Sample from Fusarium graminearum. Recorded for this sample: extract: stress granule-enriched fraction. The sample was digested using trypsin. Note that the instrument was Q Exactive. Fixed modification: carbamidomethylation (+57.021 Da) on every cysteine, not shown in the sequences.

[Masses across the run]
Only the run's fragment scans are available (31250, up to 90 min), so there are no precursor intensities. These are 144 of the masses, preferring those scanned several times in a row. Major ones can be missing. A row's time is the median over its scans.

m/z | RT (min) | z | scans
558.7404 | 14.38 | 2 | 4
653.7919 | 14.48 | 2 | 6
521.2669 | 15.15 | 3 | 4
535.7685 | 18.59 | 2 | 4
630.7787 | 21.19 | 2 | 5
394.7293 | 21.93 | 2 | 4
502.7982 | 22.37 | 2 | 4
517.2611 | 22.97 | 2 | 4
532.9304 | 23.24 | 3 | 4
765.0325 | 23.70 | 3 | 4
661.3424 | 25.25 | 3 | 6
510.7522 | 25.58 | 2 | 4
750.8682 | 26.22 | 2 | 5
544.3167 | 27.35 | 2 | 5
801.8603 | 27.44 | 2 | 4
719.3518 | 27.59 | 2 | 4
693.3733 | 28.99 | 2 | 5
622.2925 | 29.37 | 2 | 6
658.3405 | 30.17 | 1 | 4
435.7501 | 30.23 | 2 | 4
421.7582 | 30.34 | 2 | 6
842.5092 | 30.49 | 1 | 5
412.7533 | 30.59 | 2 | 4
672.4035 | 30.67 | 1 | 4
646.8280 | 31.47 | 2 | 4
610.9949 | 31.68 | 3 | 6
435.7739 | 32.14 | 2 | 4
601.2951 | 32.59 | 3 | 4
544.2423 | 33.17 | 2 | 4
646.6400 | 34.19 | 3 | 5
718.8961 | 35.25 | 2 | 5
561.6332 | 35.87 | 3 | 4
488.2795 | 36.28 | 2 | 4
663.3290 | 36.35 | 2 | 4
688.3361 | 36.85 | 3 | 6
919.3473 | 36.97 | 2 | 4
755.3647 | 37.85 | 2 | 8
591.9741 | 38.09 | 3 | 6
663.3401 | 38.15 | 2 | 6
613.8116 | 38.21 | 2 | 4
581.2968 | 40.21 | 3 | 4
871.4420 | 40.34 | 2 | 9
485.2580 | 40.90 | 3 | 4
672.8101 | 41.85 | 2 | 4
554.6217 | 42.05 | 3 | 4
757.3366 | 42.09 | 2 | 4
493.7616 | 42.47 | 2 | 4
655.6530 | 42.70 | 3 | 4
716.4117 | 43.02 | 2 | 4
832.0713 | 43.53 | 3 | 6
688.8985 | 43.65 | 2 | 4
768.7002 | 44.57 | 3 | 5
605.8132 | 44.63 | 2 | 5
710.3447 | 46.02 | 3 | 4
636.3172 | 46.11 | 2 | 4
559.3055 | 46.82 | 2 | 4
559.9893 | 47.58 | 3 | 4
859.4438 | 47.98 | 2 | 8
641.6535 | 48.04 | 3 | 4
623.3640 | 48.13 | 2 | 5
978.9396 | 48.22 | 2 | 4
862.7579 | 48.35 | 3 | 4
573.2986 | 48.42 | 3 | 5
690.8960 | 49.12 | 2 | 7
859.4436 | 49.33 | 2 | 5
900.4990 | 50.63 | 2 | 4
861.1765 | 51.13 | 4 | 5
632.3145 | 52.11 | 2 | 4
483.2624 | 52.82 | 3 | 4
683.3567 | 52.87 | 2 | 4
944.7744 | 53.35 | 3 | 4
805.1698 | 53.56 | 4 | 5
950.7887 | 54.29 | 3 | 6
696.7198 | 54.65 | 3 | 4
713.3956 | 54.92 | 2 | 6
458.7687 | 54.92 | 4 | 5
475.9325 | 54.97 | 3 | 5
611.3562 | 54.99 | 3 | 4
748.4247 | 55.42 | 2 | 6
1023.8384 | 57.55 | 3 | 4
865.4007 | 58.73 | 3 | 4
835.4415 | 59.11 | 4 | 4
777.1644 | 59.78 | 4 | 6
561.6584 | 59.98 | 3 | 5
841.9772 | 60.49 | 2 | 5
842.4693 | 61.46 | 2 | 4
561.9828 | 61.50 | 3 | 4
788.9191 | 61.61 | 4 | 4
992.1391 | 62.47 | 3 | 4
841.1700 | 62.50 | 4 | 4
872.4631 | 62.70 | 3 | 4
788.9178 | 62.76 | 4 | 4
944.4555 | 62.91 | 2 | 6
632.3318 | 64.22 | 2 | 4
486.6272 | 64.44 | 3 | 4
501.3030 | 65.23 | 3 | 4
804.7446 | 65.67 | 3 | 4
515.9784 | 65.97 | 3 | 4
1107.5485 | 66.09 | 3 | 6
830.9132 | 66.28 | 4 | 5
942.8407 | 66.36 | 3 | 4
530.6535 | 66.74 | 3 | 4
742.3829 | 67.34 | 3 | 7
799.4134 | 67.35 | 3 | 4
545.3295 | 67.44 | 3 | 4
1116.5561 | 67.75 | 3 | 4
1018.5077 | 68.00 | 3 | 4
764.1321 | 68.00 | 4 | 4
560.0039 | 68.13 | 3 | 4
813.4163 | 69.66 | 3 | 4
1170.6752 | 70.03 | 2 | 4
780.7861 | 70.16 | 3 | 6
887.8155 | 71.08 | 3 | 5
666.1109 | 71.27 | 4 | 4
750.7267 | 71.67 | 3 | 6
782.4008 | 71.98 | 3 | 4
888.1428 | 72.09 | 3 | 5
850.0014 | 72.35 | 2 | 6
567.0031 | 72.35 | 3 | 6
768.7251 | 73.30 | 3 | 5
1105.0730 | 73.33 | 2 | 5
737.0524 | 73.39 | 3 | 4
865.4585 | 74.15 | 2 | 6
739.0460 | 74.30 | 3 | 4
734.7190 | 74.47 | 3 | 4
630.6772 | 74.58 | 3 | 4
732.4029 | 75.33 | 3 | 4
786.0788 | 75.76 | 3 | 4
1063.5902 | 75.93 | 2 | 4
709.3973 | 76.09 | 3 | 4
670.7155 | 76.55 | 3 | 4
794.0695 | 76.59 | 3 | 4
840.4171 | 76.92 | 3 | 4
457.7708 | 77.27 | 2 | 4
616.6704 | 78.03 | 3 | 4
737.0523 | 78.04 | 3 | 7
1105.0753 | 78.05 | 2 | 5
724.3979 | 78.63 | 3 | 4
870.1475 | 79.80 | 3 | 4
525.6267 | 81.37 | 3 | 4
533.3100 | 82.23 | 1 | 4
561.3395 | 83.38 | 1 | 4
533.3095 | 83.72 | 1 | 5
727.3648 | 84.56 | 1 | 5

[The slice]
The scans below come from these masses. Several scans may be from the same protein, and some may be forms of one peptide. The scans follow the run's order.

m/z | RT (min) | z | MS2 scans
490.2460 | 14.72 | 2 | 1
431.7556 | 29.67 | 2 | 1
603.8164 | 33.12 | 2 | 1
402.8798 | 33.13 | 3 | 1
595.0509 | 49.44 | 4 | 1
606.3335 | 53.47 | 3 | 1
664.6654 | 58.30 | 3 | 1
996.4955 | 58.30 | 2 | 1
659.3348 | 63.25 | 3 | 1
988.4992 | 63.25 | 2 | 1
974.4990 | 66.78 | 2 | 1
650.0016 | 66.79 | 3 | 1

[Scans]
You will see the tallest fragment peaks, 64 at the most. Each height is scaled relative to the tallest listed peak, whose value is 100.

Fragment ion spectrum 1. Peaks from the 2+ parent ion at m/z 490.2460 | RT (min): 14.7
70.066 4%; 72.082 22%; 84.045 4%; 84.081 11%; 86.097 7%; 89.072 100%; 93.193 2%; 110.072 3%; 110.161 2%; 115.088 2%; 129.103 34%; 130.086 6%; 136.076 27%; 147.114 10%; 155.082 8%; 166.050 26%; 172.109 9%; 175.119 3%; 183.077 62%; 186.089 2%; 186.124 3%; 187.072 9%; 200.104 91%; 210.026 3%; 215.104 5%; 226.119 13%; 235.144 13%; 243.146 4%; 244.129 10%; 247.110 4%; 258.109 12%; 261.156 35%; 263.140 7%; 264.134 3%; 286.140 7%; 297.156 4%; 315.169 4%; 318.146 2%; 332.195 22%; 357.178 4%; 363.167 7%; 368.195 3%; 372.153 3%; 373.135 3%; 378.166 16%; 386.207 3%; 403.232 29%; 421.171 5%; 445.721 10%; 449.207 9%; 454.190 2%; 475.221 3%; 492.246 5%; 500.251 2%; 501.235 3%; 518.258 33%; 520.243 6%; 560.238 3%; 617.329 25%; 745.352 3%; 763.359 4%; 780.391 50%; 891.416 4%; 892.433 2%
Peak annotations: 147.11: y1 +K | 261.16: y2 +N | 332.20: y3 +A | 403.23: y4 +A | 518.26: y5 +D | 617.33: y6 +V | 780.39: y7 +Y | 200.10: b2 +AQ | 363.17: b3 +Y | 129.10: y1-H2O | 130.09: y1-NH3 | 243.15: y2-H2O | 244.13: y2-NH3 | 315.17: y3-NH3 | 386.21: y4-NH3 | 500.25: y5-H2O | 501.24: y5-NH3 | 763.36: y7-NH3 | 891.42: y8-NH3 | 445.72: y8-H2O 2+ | 183.08: b2-NH3 | 560.24: b5-NH3 | 172.11: a2 | 186.09: internal-AN | 187.07: internal-DA | 215.10: internal-VD | 235.14: internal-YV-CO | 258.11: internal-DAA | 263.14: internal-YV | 286.14: internal-VDA | 357.18: internal-VDAA | 372.15: internal-DAAN | 378.17: internal-YVD | 449.21: internal-YVDA | 72.08: immonium V | 84.05: immonium Q-NH3 | 84.08: immonium K-NH3 | 136.08: immonium Y
Putative peptide: AQYVDAANK
ID confidence: very strong, 99%
Source protein: Tyrosinase copper-binding domain-containing protein (FUG_LOCUS187963, A0A2H3FCN1, Gibberella zeae)

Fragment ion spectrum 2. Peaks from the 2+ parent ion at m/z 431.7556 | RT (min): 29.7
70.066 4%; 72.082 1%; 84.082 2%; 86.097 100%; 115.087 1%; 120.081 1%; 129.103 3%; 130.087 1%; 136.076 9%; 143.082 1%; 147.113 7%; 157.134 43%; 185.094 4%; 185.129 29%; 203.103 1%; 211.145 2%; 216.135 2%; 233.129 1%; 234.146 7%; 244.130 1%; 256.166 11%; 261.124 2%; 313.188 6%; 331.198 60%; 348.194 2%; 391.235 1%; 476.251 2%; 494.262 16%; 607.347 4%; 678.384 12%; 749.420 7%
Peak annotations: 147.11: y1 +K | 234.15: y2 +S | 331.20: y3 +P | 494.26: y4 +Y | 607.35: y5 +L | 678.38: y6 +A | 749.42: y7 +A | 185.13: b2 +LA | 256.17: b3 +A | 129.10: y1-H2O | 130.09: y1-NH3 | 216.14: y2-H2O | 313.19: y3-H2O | 476.25: y4-H2O | 157.13: a2 | 115.09: internal-AA-CO | 143.08: internal-AA | 185.09: internal-PS | 233.13: internal-YP-CO | 261.12: internal-YP | 348.19: internal-ALY | 70.07: immonium P | 84.08: immonium K-NH3 | 86.10: immonium L/I | 136.08: immonium Y
Putative peptide: LAALYPSK
ID confidence: very strong, 99%
Source protein: Tyrosinase copper-binding domain-containing protein (FUG_LOCUS187963, A0A2H3FCN1, Gibberella zeae)

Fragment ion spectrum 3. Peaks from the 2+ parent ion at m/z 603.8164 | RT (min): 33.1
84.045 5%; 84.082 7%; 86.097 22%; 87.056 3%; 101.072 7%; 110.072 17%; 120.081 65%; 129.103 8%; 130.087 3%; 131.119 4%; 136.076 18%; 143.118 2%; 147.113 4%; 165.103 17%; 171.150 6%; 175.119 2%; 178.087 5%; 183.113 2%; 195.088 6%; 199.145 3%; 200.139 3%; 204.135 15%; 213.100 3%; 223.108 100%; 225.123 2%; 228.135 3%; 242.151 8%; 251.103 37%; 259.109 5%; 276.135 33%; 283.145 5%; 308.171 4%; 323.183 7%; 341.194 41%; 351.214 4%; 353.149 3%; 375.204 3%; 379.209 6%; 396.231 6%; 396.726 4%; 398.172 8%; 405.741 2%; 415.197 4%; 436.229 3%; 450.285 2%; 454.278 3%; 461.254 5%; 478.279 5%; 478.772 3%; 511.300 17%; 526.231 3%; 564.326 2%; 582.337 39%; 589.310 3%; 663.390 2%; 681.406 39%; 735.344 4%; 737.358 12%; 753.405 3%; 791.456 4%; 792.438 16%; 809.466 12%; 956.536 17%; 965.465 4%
Peak annotations: 147.11: y1 +K | 204.14: y2 +G | 341.19: y3 +H | 454.28: y4 +I | 511.30: y5 +G | 582.34: y6 +A | 681.41: y7 +V | 809.47: y8 +Q | 956.54: y9 +F | 478.77: y9 2+ | 251.10: b2 +SY | 398.17: b3 +F | 526.23: b4 +Q | 129.10: y1-H2O | 130.09: y1-NH3 | 323.18: y3-H2O | 792.44: y8-NH3 | 396.73: y8-NH3 2+ | 735.34: b7-H2O | 223.11: a2 | 195.09: internal-HG | 200.14: internal-QV-CO | 228.14: internal-QV | 242.15: internal-AGI | 276.14: internal-FQ | 308.17: internal-GIH | 375.20: internal-FQV | 379.21: internal-AGIH | 84.05: immonium Q-NH3 | 84.08: immonium K-NH3 | 86.10: immonium L/I | 101.07: immonium Q | 110.07: immonium H | 120.08: immonium F | 136.08: immonium Y
Putative peptide: SYFQVAGIHGK
ID confidence: very strong, 99%
Source protein: Tyrosinase copper-binding domain-containing protein (FUG_LOCUS187963, A0A2H3FCN1, Gibberella zeae)

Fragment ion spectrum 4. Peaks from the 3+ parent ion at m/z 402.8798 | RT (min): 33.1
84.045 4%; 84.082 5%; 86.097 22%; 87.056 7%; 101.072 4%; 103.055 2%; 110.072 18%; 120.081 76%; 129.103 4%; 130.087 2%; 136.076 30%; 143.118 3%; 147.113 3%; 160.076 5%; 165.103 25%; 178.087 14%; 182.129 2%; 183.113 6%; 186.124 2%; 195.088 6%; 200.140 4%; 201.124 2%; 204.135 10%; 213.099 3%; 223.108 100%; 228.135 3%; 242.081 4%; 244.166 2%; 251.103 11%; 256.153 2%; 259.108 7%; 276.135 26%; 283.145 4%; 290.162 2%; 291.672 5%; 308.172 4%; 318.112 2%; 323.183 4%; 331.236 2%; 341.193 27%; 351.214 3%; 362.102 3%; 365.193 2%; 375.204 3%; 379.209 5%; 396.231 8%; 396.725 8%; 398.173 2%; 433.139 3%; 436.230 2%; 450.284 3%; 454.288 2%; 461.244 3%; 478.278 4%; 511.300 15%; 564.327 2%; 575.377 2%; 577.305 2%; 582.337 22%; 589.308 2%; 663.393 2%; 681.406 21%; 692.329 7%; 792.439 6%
The same neutral mass as scan 3, at another charge and at about the same time. Shared peaks include scan 3's b2, b3, y1, y2, y3, y5, y6 and y7.
Peak annotations: 147.11: y1 +K | 204.14: y2 +G | 341.19: y3 +H | 511.30: y5 +GI | 256.15: y5 2+ | 582.34: y6 +A | 291.67: y6 2+ | 681.41: y7 +V | 251.10: b2 +SY | 398.17: b3 +F | 129.10: y1-H2O | 130.09: y1-NH3 | 186.12: y2-H2O | 323.18: y3-H2O | 792.44: y8-NH3 | 396.73: y8-NH3 2+ | 223.11: a2 | 195.09: internal-HG | 200.14: internal-QV-CO | 228.14: internal-QV | 276.14: internal-FQ | 308.17: internal-GIH | 365.19: internal-GIHG | 375.20: internal-FQV | 379.21: internal-AGIH | 84.05: immonium Q-NH3 | 84.08: immonium K-NH3 | 86.10: immonium L/I | 101.07: immonium Q | 110.07: immonium H | 120.08: immonium F | 136.08: immonium Y
Putative peptide: SYFQVAGIHGK
ID confidence: very strong, 99%
Source protein: Tyrosinase copper-binding domain-containing protein (FUG_LOCUS187963, A0A2H3FCN1, Gibberella zeae)

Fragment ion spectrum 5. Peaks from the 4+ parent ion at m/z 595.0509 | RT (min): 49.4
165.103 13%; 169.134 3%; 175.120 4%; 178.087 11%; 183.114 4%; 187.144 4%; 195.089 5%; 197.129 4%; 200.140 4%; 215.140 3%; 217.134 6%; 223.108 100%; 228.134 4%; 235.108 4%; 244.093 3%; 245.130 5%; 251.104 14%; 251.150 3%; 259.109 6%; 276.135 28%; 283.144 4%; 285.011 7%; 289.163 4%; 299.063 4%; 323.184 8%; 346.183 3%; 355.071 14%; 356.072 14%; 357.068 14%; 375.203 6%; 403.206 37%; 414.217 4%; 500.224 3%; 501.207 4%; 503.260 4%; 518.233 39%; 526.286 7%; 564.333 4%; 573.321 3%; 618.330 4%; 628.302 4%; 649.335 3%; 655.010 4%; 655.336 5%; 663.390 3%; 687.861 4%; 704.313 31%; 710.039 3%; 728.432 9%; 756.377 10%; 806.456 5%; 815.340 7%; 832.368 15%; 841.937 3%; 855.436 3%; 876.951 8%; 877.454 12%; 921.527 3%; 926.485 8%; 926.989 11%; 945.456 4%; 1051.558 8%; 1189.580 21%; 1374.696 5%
Compared with scan 4, the neutral mass is about 1170.56 Da heavier. Recurring here: scan 4's b2. Moved by the same mass, divided by the ion's charge: that scan's y2 to 1374.70 (y13 here), y6 2+ to 876.95 (y17 2+ here).
Peak annotations: 175.12: y1 +R | 289.16: y3 +GG | 346.18: y4 +G | 403.21: y5 +G | 518.23: y6 +N[+0.9840] | 704.31: y7 +W | 832.37: y8 +Q | 945.46: y9 +I | 1189.58: y11 +PF | 1374.70: y13 +GK | 756.38: y14 2+ +H | 876.95: y17 2+ +AGI | 926.49: y18 2+ +V | 251.10: b2 +SY | 501.21: y6-NH3 | 815.34: y8-NH3 | 223.11: a2 | 195.09: internal-HG | 200.14: internal-QV-CO | 217.13: internal-PF-CO | 228.13: internal-QV | 245.13: internal-PF | 251.15: internal-IH | 276.14: internal-FQ | 323.18: internal-HGK | 375.20: internal-FQV | 877.45: y17 2+ 13C | 926.99: y18 2+ 13C
Putative peptide: SYFQVAGIHGKPFIQWN[+0.9840]GGGGR
ID confidence: very strong, 99%
Source protein: Tyrosinase copper-binding domain-containing protein (FUG_LOCUS187963, A0A2H3FCN1, Gibberella zeae)

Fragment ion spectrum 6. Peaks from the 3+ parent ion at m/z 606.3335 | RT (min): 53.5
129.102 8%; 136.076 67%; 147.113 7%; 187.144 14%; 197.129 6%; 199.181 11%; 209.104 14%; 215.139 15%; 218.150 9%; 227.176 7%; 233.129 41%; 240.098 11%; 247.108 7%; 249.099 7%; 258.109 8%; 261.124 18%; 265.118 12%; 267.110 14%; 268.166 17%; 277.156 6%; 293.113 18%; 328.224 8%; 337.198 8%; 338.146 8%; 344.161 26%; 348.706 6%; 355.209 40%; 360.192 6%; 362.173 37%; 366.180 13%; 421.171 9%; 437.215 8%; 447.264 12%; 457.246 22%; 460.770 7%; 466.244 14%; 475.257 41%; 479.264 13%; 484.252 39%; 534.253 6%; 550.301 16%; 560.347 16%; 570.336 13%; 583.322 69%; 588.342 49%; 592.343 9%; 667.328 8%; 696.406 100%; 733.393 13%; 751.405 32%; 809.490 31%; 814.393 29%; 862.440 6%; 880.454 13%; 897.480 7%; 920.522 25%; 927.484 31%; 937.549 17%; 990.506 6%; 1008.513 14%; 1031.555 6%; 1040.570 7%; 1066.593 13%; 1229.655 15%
Peak annotations: 147.11: y1 +K | 218.15: y2 +A | 355.21: y3 +H | 484.25: y4 +E | 583.32: y5 +V | 696.41: y6 +L | 348.71: y6 2+ | 809.49: y7 +I | 937.55: y8 +Q | 1066.59: y9 +E | 1229.66: y10 +Y | 261.12: b2 +PY | 362.17: b3 +T | 475.26: b4 +L | 588.34: b5 +L | 751.41: b6 +Y | 880.45: b7 +E | 1008.51: b8 +Q | 129.10: y1-H2O | 337.20: y3-H2O | 466.24: y4-H2O | 920.52: y8-NH3 | 344.16: b3-H2O | 457.25: b4-H2O | 570.34: b5-H2O | 733.39: b6-H2O | 862.44: b7-H2O | 233.13: a2 | 447.26: a4 | 560.35: a5 | 187.14: internal-TL-CO | 197.13: internal-TL-H2O | 199.18: internal-LL-CO | 209.10: internal-HA | 215.14: internal-TL | 227.18: internal-LL | 240.10: internal-EQ-H2O | 247.11: internal-YT-H2O | 249.10: internal-EH-H2O | 258.11: internal-EQ | 265.12: internal-YT | 267.11: internal-EH | 277.16: internal-LY | 293.11: internal-YE | 328.22: internal-TLL | 338.15: internal-EHA | 366.18: internal-VEH | 421.17: internal-YEQ | 437.22: internal-VEHA | 479.26: internal-LVEH | 534.25: internal-LYEQ | 136.08: immonium Y
Putative peptide: PYTLLYEQILVEHAK
ID confidence: very strong, 99%
Source protein: Tyrosinase copper-binding domain-containing protein (FUG_LOCUS187963, A0A2H3FCN1, Gibberella zeae)

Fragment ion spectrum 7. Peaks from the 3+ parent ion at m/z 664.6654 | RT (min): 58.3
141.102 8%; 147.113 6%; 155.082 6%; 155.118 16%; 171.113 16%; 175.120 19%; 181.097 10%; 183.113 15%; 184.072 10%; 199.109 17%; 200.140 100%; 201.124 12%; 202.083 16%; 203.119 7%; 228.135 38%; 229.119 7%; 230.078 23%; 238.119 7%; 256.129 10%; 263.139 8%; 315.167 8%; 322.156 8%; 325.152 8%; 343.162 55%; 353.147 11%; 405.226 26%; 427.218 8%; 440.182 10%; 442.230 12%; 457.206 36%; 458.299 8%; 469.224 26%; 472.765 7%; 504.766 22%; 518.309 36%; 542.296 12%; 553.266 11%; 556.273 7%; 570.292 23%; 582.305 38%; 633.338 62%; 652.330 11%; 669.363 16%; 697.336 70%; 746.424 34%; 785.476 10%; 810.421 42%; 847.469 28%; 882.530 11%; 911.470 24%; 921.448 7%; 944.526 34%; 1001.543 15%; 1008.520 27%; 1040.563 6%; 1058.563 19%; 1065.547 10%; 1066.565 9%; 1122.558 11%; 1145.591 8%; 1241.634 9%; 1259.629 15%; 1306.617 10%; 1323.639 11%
Peak annotations: 175.12: y1 +R | 322.16: y2 +M[+15.9949] | 469.22: y3 +F | 582.31: y4 +L | 697.34: y5 +D | 810.42: y6 +L | 911.47: y7 +T | 1008.52: y8 +P | 504.77: y8 2+ | 1065.55: y9 +G | 1122.56: y10 +G | 1323.64: y12 +NS | 228.14: b2 +NI | 457.21: b4 +ND | 570.29: b5 +L | 669.36: b6 +V | 405.23: y3-CH4SO | 518.31: y4-CH4SO | 633.34: y5-CH4SO | 746.42: y6-CH4SO | 847.47: y7-CH4SO | 944.53: y8-CH4SO | 472.77: y8-CH4SO 2+ | 1001.54: y9-CH4SO | 1058.56: y10-CH4SO | 1306.62: y12-NH3 | 325.15: b3-NH3 | 440.18: b4-NH3 | 553.27: b5-NH3 | 652.33: b6-NH3 | 200.14: a2 | 542.30: a5 | 155.08: internal-GP | 171.11: internal-PT-CO | 181.10: internal-PT-H2O | 184.07: internal-NS-H2O | 199.11: internal-PT | 201.12: internal-DL-CO | 202.08: internal-NS | 229.12: internal-DL | 230.08: internal-ND | 238.12: internal-GPT-H2O | 256.13: internal-GPT | 343.16: internal-IND | 427.22: internal-PTLD | 442.23: internal-NDLV
Putative peptide: NINDLVNSGGPTLDLFM[+15.9949]R
ID confidence: very strong, 99%
Source protein: Tyrosinase copper-binding domain-containing protein (FUG_LOCUS187963, A0A2H3FCN1, Gibberella zeae)

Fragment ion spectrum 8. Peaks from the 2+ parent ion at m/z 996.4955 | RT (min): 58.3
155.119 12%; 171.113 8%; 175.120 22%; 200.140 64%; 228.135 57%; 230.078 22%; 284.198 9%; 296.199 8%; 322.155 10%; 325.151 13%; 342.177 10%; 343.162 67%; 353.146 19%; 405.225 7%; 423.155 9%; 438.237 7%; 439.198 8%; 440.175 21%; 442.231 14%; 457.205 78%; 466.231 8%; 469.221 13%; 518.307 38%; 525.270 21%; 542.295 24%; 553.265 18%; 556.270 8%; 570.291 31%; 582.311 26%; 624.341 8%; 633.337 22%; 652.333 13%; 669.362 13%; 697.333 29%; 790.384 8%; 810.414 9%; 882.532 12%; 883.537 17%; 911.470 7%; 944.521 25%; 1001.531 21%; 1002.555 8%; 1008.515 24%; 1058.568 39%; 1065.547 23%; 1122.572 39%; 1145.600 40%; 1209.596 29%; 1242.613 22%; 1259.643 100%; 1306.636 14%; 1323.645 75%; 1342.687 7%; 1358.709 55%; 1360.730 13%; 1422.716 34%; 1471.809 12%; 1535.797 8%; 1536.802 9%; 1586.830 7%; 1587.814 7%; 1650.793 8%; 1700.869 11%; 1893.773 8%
The same neutral mass as scan 7, at another charge and at about the same time. The peaks in common include that scan's y4, y5, y6, y7, y8, y9, y10 and y12.
Peak annotations: 175.12: y1 +R | 322.16: y2 +M[+15.9949] | 469.22: y3 +F | 582.31: y4 +L | 697.33: y5 +D | 810.41: y6 +L | 911.47: y7 +T | 1008.52: y8 +P | 1065.55: y9 +G | 1122.57: y10 +G | 1209.60: y11 +S | 1323.65: y12 +N | 1422.72: y13 +V | 1535.80: y14 +L | 1650.79: y15 +D | 228.14: b2 +NI | 342.18: b3 +N | 457.21: b4 +D | 570.29: b5 +L | 669.36: b6 +V | 405.23: y3-CH4SO | 518.31: y4-CH4SO | 633.34: y5-CH4SO | 944.52: y8-CH4SO | 1058.57: y10-CH4SO | 1145.60: y11-CH4SO | 1259.64: y12-CH4SO | 1306.64: y12-NH3 | 1358.71: y13-CH4SO | 1586.83: y15-CH4SO | 1700.87: y16-CH4SO | 325.15: b3-NH3 | 439.20: b4-H2O | 440.18: b4-NH3 | 553.27: b5-NH3 | 652.33: b6-NH3 | 200.14: a2 | 542.30: a5 | 230.08: internal-ND | 343.16: internal-IND | 442.23: internal-NDLV | 1536.80: y14 13C
Putative peptide: NINDLVNSGGPTLDLFM[+15.9949]R
ID confidence: very strong, 99%
Source protein: Tyrosinase copper-binding domain-containing protein (FUG_LOCUS187963, A0A2H3FCN1, Gibberella zeae)

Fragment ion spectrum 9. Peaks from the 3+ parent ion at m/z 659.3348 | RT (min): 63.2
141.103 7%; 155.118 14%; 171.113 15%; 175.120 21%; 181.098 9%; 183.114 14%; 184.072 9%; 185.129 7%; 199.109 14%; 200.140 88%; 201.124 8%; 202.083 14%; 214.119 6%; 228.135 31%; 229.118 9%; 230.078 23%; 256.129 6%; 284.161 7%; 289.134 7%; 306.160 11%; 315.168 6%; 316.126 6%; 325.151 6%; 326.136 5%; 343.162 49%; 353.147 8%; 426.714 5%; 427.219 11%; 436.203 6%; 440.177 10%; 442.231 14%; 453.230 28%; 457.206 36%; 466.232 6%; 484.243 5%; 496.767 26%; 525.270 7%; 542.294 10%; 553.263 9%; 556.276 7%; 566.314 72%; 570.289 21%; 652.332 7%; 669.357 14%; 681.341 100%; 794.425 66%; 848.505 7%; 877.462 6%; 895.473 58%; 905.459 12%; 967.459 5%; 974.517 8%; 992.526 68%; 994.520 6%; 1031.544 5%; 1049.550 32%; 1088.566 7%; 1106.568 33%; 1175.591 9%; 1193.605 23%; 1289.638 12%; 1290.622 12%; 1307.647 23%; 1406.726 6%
Relative to scan 7, the neutral mass is about 15.99 Da lighter. Shared peaks include that scan's b2, b4, b5, b6 and y1. Shifted by that mass: that scan's y2 to 306.16, y3 to 453.23, y4 to 566.31, y5 to 681.34, y6 to 794.43.
Peak annotations: 175.12: y1 +R | 306.16: y2 +M | 453.23: y3 +F | 566.31: y4 +L | 681.34: y5 +D | 794.43: y6 +L | 895.47: y7 +T | 992.53: y8 +P | 496.77: y8 2+ | 1049.55: y9 +G | 1106.57: y10 +G | 1193.61: y11 +S | 1307.65: y12 +N | 1406.73: y13 +V | 228.14: b2 +NI | 457.21: b4 +ND | 570.29: b5 +L | 669.36: b6 +V | 289.13: y2-NH3 | 436.20: y3-NH3 | 877.46: y7-H2O | 974.52: y8-H2O | 1031.54: y9-H2O | 1088.57: y10-H2O | 1175.59: y11-H2O | 1289.64: y12-H2O | 1290.62: y12-NH3 | 325.15: b3-NH3 | 440.18: b4-NH3 | 553.26: b5-NH3 | 652.33: b6-NH3 | 967.46: b10-NH3 | 200.14: a2 | 542.29: a5 | 171.11: internal-PT-CO | 181.10: internal-PT-H2O | 184.07: internal-NS-H2O | 199.11: internal-PT | 201.12: internal-DL-CO | 202.08: internal-NS | 214.12: internal-VN | 229.12: internal-DL | 230.08: internal-ND | 256.13: internal-GPT | 316.13: internal-NSGG | 343.16: internal-IND | 427.22: internal-PTLD | 442.23: internal-NDLV
Putative peptide: NINDLVNSGGPTLDLFMR
ID confidence: very strong, 98%
Source protein: Tyrosinase copper-binding domain-containing protein (FUG_LOCUS187963, A0A2H3FCN1, Gibberella zeae)

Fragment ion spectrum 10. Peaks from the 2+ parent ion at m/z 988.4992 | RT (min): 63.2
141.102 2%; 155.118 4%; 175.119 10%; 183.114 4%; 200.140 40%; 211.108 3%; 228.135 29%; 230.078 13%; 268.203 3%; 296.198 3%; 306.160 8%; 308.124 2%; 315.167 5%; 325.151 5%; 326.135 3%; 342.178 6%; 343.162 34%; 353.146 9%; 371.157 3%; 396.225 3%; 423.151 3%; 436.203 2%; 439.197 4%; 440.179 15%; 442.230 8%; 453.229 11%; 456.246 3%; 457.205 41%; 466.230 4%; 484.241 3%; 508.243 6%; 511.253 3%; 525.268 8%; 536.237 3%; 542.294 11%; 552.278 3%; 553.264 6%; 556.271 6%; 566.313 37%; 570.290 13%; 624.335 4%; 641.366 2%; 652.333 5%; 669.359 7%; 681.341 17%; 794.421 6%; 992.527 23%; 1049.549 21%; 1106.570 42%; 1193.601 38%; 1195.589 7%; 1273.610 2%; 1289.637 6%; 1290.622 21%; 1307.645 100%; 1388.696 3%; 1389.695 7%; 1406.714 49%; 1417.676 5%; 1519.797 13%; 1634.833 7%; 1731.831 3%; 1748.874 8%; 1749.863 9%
Same neutral mass as scan 9, in a different charge state and at about the same time. Shared peaks include scan 9's y5, y6, y8, y9, y10, y11, y12 and y13.
Peak annotations: 175.12: y1 +R | 306.16: y2 +M | 453.23: y3 +F | 566.31: y4 +L | 681.34: y5 +D | 794.42: y6 +L | 992.53: y8 +PT | 1049.55: y9 +G | 1106.57: y10 +G | 1193.60: y11 +S | 1307.65: y12 +N | 1406.71: y13 +V | 1519.80: y14 +L | 1634.83: y15 +D | 1748.87: y16 +N | 228.14: b2 +NI | 342.18: b3 +N | 457.21: b4 +D | 570.29: b5 +L | 669.36: b6 +V | 436.20: y3-NH3 | 1289.64: y12-H2O | 1290.62: y12-NH3 | 1388.70: y13-H2O | 1389.70: y13-NH3 | 1731.83: y16-NH3 | 211.11: b2-NH3 | 325.15: b3-NH3 | 439.20: b4-H2O | 440.18: b4-NH3 | 552.28: b5-H2O | 553.26: b5-NH3 | 652.33: b6-NH3 | 200.14: a2 | 542.29: a5 | 641.37: a6 | 230.08: internal-ND | 343.16: internal-IND | 442.23: internal-NDLV | 456.25: internal-INDL | 1749.86: y16 13C
Putative peptide: NINDLVNSGGPTLDLFMR
ID confidence: very strong, 99%
Source protein: Tyrosinase copper-binding domain-containing protein (FUG_LOCUS187963, A0A2H3FCN1, Gibberella zeae)

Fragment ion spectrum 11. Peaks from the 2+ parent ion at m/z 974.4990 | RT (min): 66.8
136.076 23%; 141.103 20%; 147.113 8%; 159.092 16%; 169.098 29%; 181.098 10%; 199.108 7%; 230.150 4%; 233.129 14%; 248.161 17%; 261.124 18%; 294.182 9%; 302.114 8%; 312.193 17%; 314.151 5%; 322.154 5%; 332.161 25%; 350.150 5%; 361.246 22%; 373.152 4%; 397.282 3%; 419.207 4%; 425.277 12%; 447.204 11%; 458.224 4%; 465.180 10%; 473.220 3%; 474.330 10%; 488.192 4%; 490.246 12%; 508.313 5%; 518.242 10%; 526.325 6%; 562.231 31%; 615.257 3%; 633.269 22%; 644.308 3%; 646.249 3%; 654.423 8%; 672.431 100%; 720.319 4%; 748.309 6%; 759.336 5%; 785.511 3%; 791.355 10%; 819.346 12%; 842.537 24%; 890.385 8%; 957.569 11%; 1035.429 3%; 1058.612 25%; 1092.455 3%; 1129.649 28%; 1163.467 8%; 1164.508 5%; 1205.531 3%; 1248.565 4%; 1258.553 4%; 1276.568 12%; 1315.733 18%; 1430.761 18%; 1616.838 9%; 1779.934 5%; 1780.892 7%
Peak annotations: 147.11: y1 +K | 248.16: y2 +T | 361.25: y3 +L | 474.33: y4 +I | 672.43: y6 +PT | 785.51: y7 +I | 842.54: y8 +G | 957.57: y9 +D | 1058.61: y10 +T | 1129.65: y11 +A | 1315.73: y12 +W | 1430.76: y13 +D | 1616.84: y14 +W | 169.10: b2 +AP | 332.16: b3 +Y | 518.24: b4 +W | 633.27: b5 +D | 819.35: b6 +W | 890.39: b7 +A | 1276.57: b11 | 230.15: y2-H2O | 654.42: y6-H2O | 314.15: b3-H2O | 615.26: b5-H2O | 1258.55: b11-H2O | 141.10: a2 | 490.25: a4 | 791.36: a6 | 1248.57: a11 | 181.10: internal-PT-H2O | 199.11: internal-PT | 233.13: internal-PY-CO | 261.12: internal-PY | 294.18: internal-IPT-H2O | 302.11: internal-WD | 312.19: internal-IPT | 322.15: internal-YW-CO | 350.15: internal-YW | 373.15: internal-DWA | 425.28: internal-IPTI | 447.20: internal-PYW | 465.18: internal-YWD | 488.19: internal-WDW | 526.33: internal-PTILT | 562.23: internal-PYWD | 748.31: internal-PYWDW | 136.08: immonium Y | 159.09: immonium W
Putative peptide: APYWDWATDGIPTILTK
ID confidence: very strong, 99%
Source protein: Tyrosinase copper-binding domain-containing protein (FUG_LOCUS187963, A0A2H3FCN1, Gibberella zeae)

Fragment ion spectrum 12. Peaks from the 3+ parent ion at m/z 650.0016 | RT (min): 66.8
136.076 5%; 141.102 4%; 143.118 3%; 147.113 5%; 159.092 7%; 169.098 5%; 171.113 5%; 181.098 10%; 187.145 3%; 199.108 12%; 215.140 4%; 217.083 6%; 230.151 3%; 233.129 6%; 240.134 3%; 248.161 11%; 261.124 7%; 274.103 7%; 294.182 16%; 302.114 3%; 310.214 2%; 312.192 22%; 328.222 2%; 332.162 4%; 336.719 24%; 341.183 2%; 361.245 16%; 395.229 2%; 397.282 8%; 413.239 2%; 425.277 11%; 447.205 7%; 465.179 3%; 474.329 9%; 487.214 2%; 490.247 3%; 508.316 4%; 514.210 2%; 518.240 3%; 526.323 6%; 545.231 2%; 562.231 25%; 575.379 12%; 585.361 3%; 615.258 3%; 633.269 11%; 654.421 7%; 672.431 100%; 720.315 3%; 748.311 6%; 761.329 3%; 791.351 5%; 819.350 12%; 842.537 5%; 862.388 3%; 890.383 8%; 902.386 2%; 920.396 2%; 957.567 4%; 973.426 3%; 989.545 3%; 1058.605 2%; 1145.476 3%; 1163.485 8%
Same neutral mass as scan 11, at another charge and at about the same time. Recurring here: that scan's y1, y2, y3, y4, y6, y8, y9 and y10.
Peak annotations: 147.11: y1 +K | 248.16: y2 +T | 361.25: y3 +L | 474.33: y4 +I | 575.38: y5 +T | 672.43: y6 +P | 336.72: y6 2+ | 842.54: y8 +GI | 957.57: y9 +D | 1058.61: y10 +T | 169.10: b2 +AP | 332.16: b3 +Y | 518.24: b4 +W | 633.27: b5 +D | 819.35: b6 +W | 890.38: b7 +A | 1163.49: b10 +TDG | 230.15: y2-H2O | 654.42: y6-H2O | 615.26: b5-H2O | 973.43: b8-H2O | 1145.48: b10-H2O | 141.10: a2 | 490.25: a4 | 791.35: a6 | 862.39: a7 | 143.12: internal-GI-CO | 171.11: internal-GI | 181.10: internal-PT-H2O | 187.15: internal-TI-CO | 199.11: internal-PT | 215.14: internal-TI | 217.08: internal-TD | 233.13: internal-PY-CO | 261.12: internal-PY | 274.10: internal-TDG | 294.18: internal-IPT-H2O | 302.11: internal-WD | 310.21: internal-TIL-H2O | 312.19: internal-IPT | 328.22: internal-TIL | 425.28: internal-IPTI | 447.21: internal-PYW | 465.18: internal-YWD | 526.32: internal-PTILT | 562.23: internal-PYWD | 748.31: internal-PYWDW | 136.08: immonium Y | 159.09: immonium W
Putative peptide: APYWDWATDGIPTILTK
ID confidence: very strong, 99%
Source protein: Tyrosinase copper-binding domain-containing protein (FUG_LOCUS187963, A0A2H3FCN1, Gibberella zeae)

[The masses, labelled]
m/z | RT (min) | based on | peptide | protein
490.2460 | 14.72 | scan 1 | AQYVDAANK | Tyrosinase copper-binding domain-containing protein (A0A2H3FCN1)
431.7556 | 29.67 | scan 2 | LAALYPSK | Tyrosinase copper-binding domain-containing protein (A0A2H3FCN1)
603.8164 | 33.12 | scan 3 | SYFQVAGIHGK | Tyrosinase copper-binding domain-containing protein (A0A2H3FCN1)
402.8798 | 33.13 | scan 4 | SYFQVAGIHGK | Tyrosinase copper-binding domain-containing protein (A0A2H3FCN1)
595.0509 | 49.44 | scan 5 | SYFQVAGIHGKPFIQWN[+0.9840]GGGGR | Tyrosinase copper-binding domain-containing protein (A0A2H3FCN1)
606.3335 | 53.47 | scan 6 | PYTLLYEQILVEHAK | Tyrosinase copper-binding domain-containing protein (A0A2H3FCN1)
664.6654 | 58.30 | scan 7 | NINDLVNSGGPTLDLFM[+15.9949]R | Tyrosinase copper-binding domain-containing protein (A0A2H3FCN1)
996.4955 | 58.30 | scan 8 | NINDLVNSGGPTLDLFM[+15.9949]R | Tyrosinase copper-binding domain-containing protein (A0A2H3FCN1)
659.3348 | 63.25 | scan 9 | NINDLVNSGGPTLDLFMR | Tyrosinase copper-binding domain-containing protein (A0A2H3FCN1)
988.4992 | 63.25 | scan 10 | NINDLVNSGGPTLDLFMR | Tyrosinase copper-binding domain-containing protein (A0A2H3FCN1)
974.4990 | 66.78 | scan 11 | APYWDWATDGIPTILTK | Tyrosinase copper-binding domain-containing protein (A0A2H3FCN1)
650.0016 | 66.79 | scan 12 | APYWDWATDGIPTILTK | Tyrosinase copper-binding domain-containing protein (A0A2H3FCN1)

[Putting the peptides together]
- Scans 1, 2, 3, 4, 5, 6, 7, 8, 9, 10, 11 and 12: 7 peptides of Tyrosinase copper-binding domain-containing protein (FUG_LOCUS187963, A0A2H3FCN1, Gibberella zeae). These scans cover residues 44-61, 76-97, 119-133, 135-142, 145-153 and 156-172 of its 565 residues.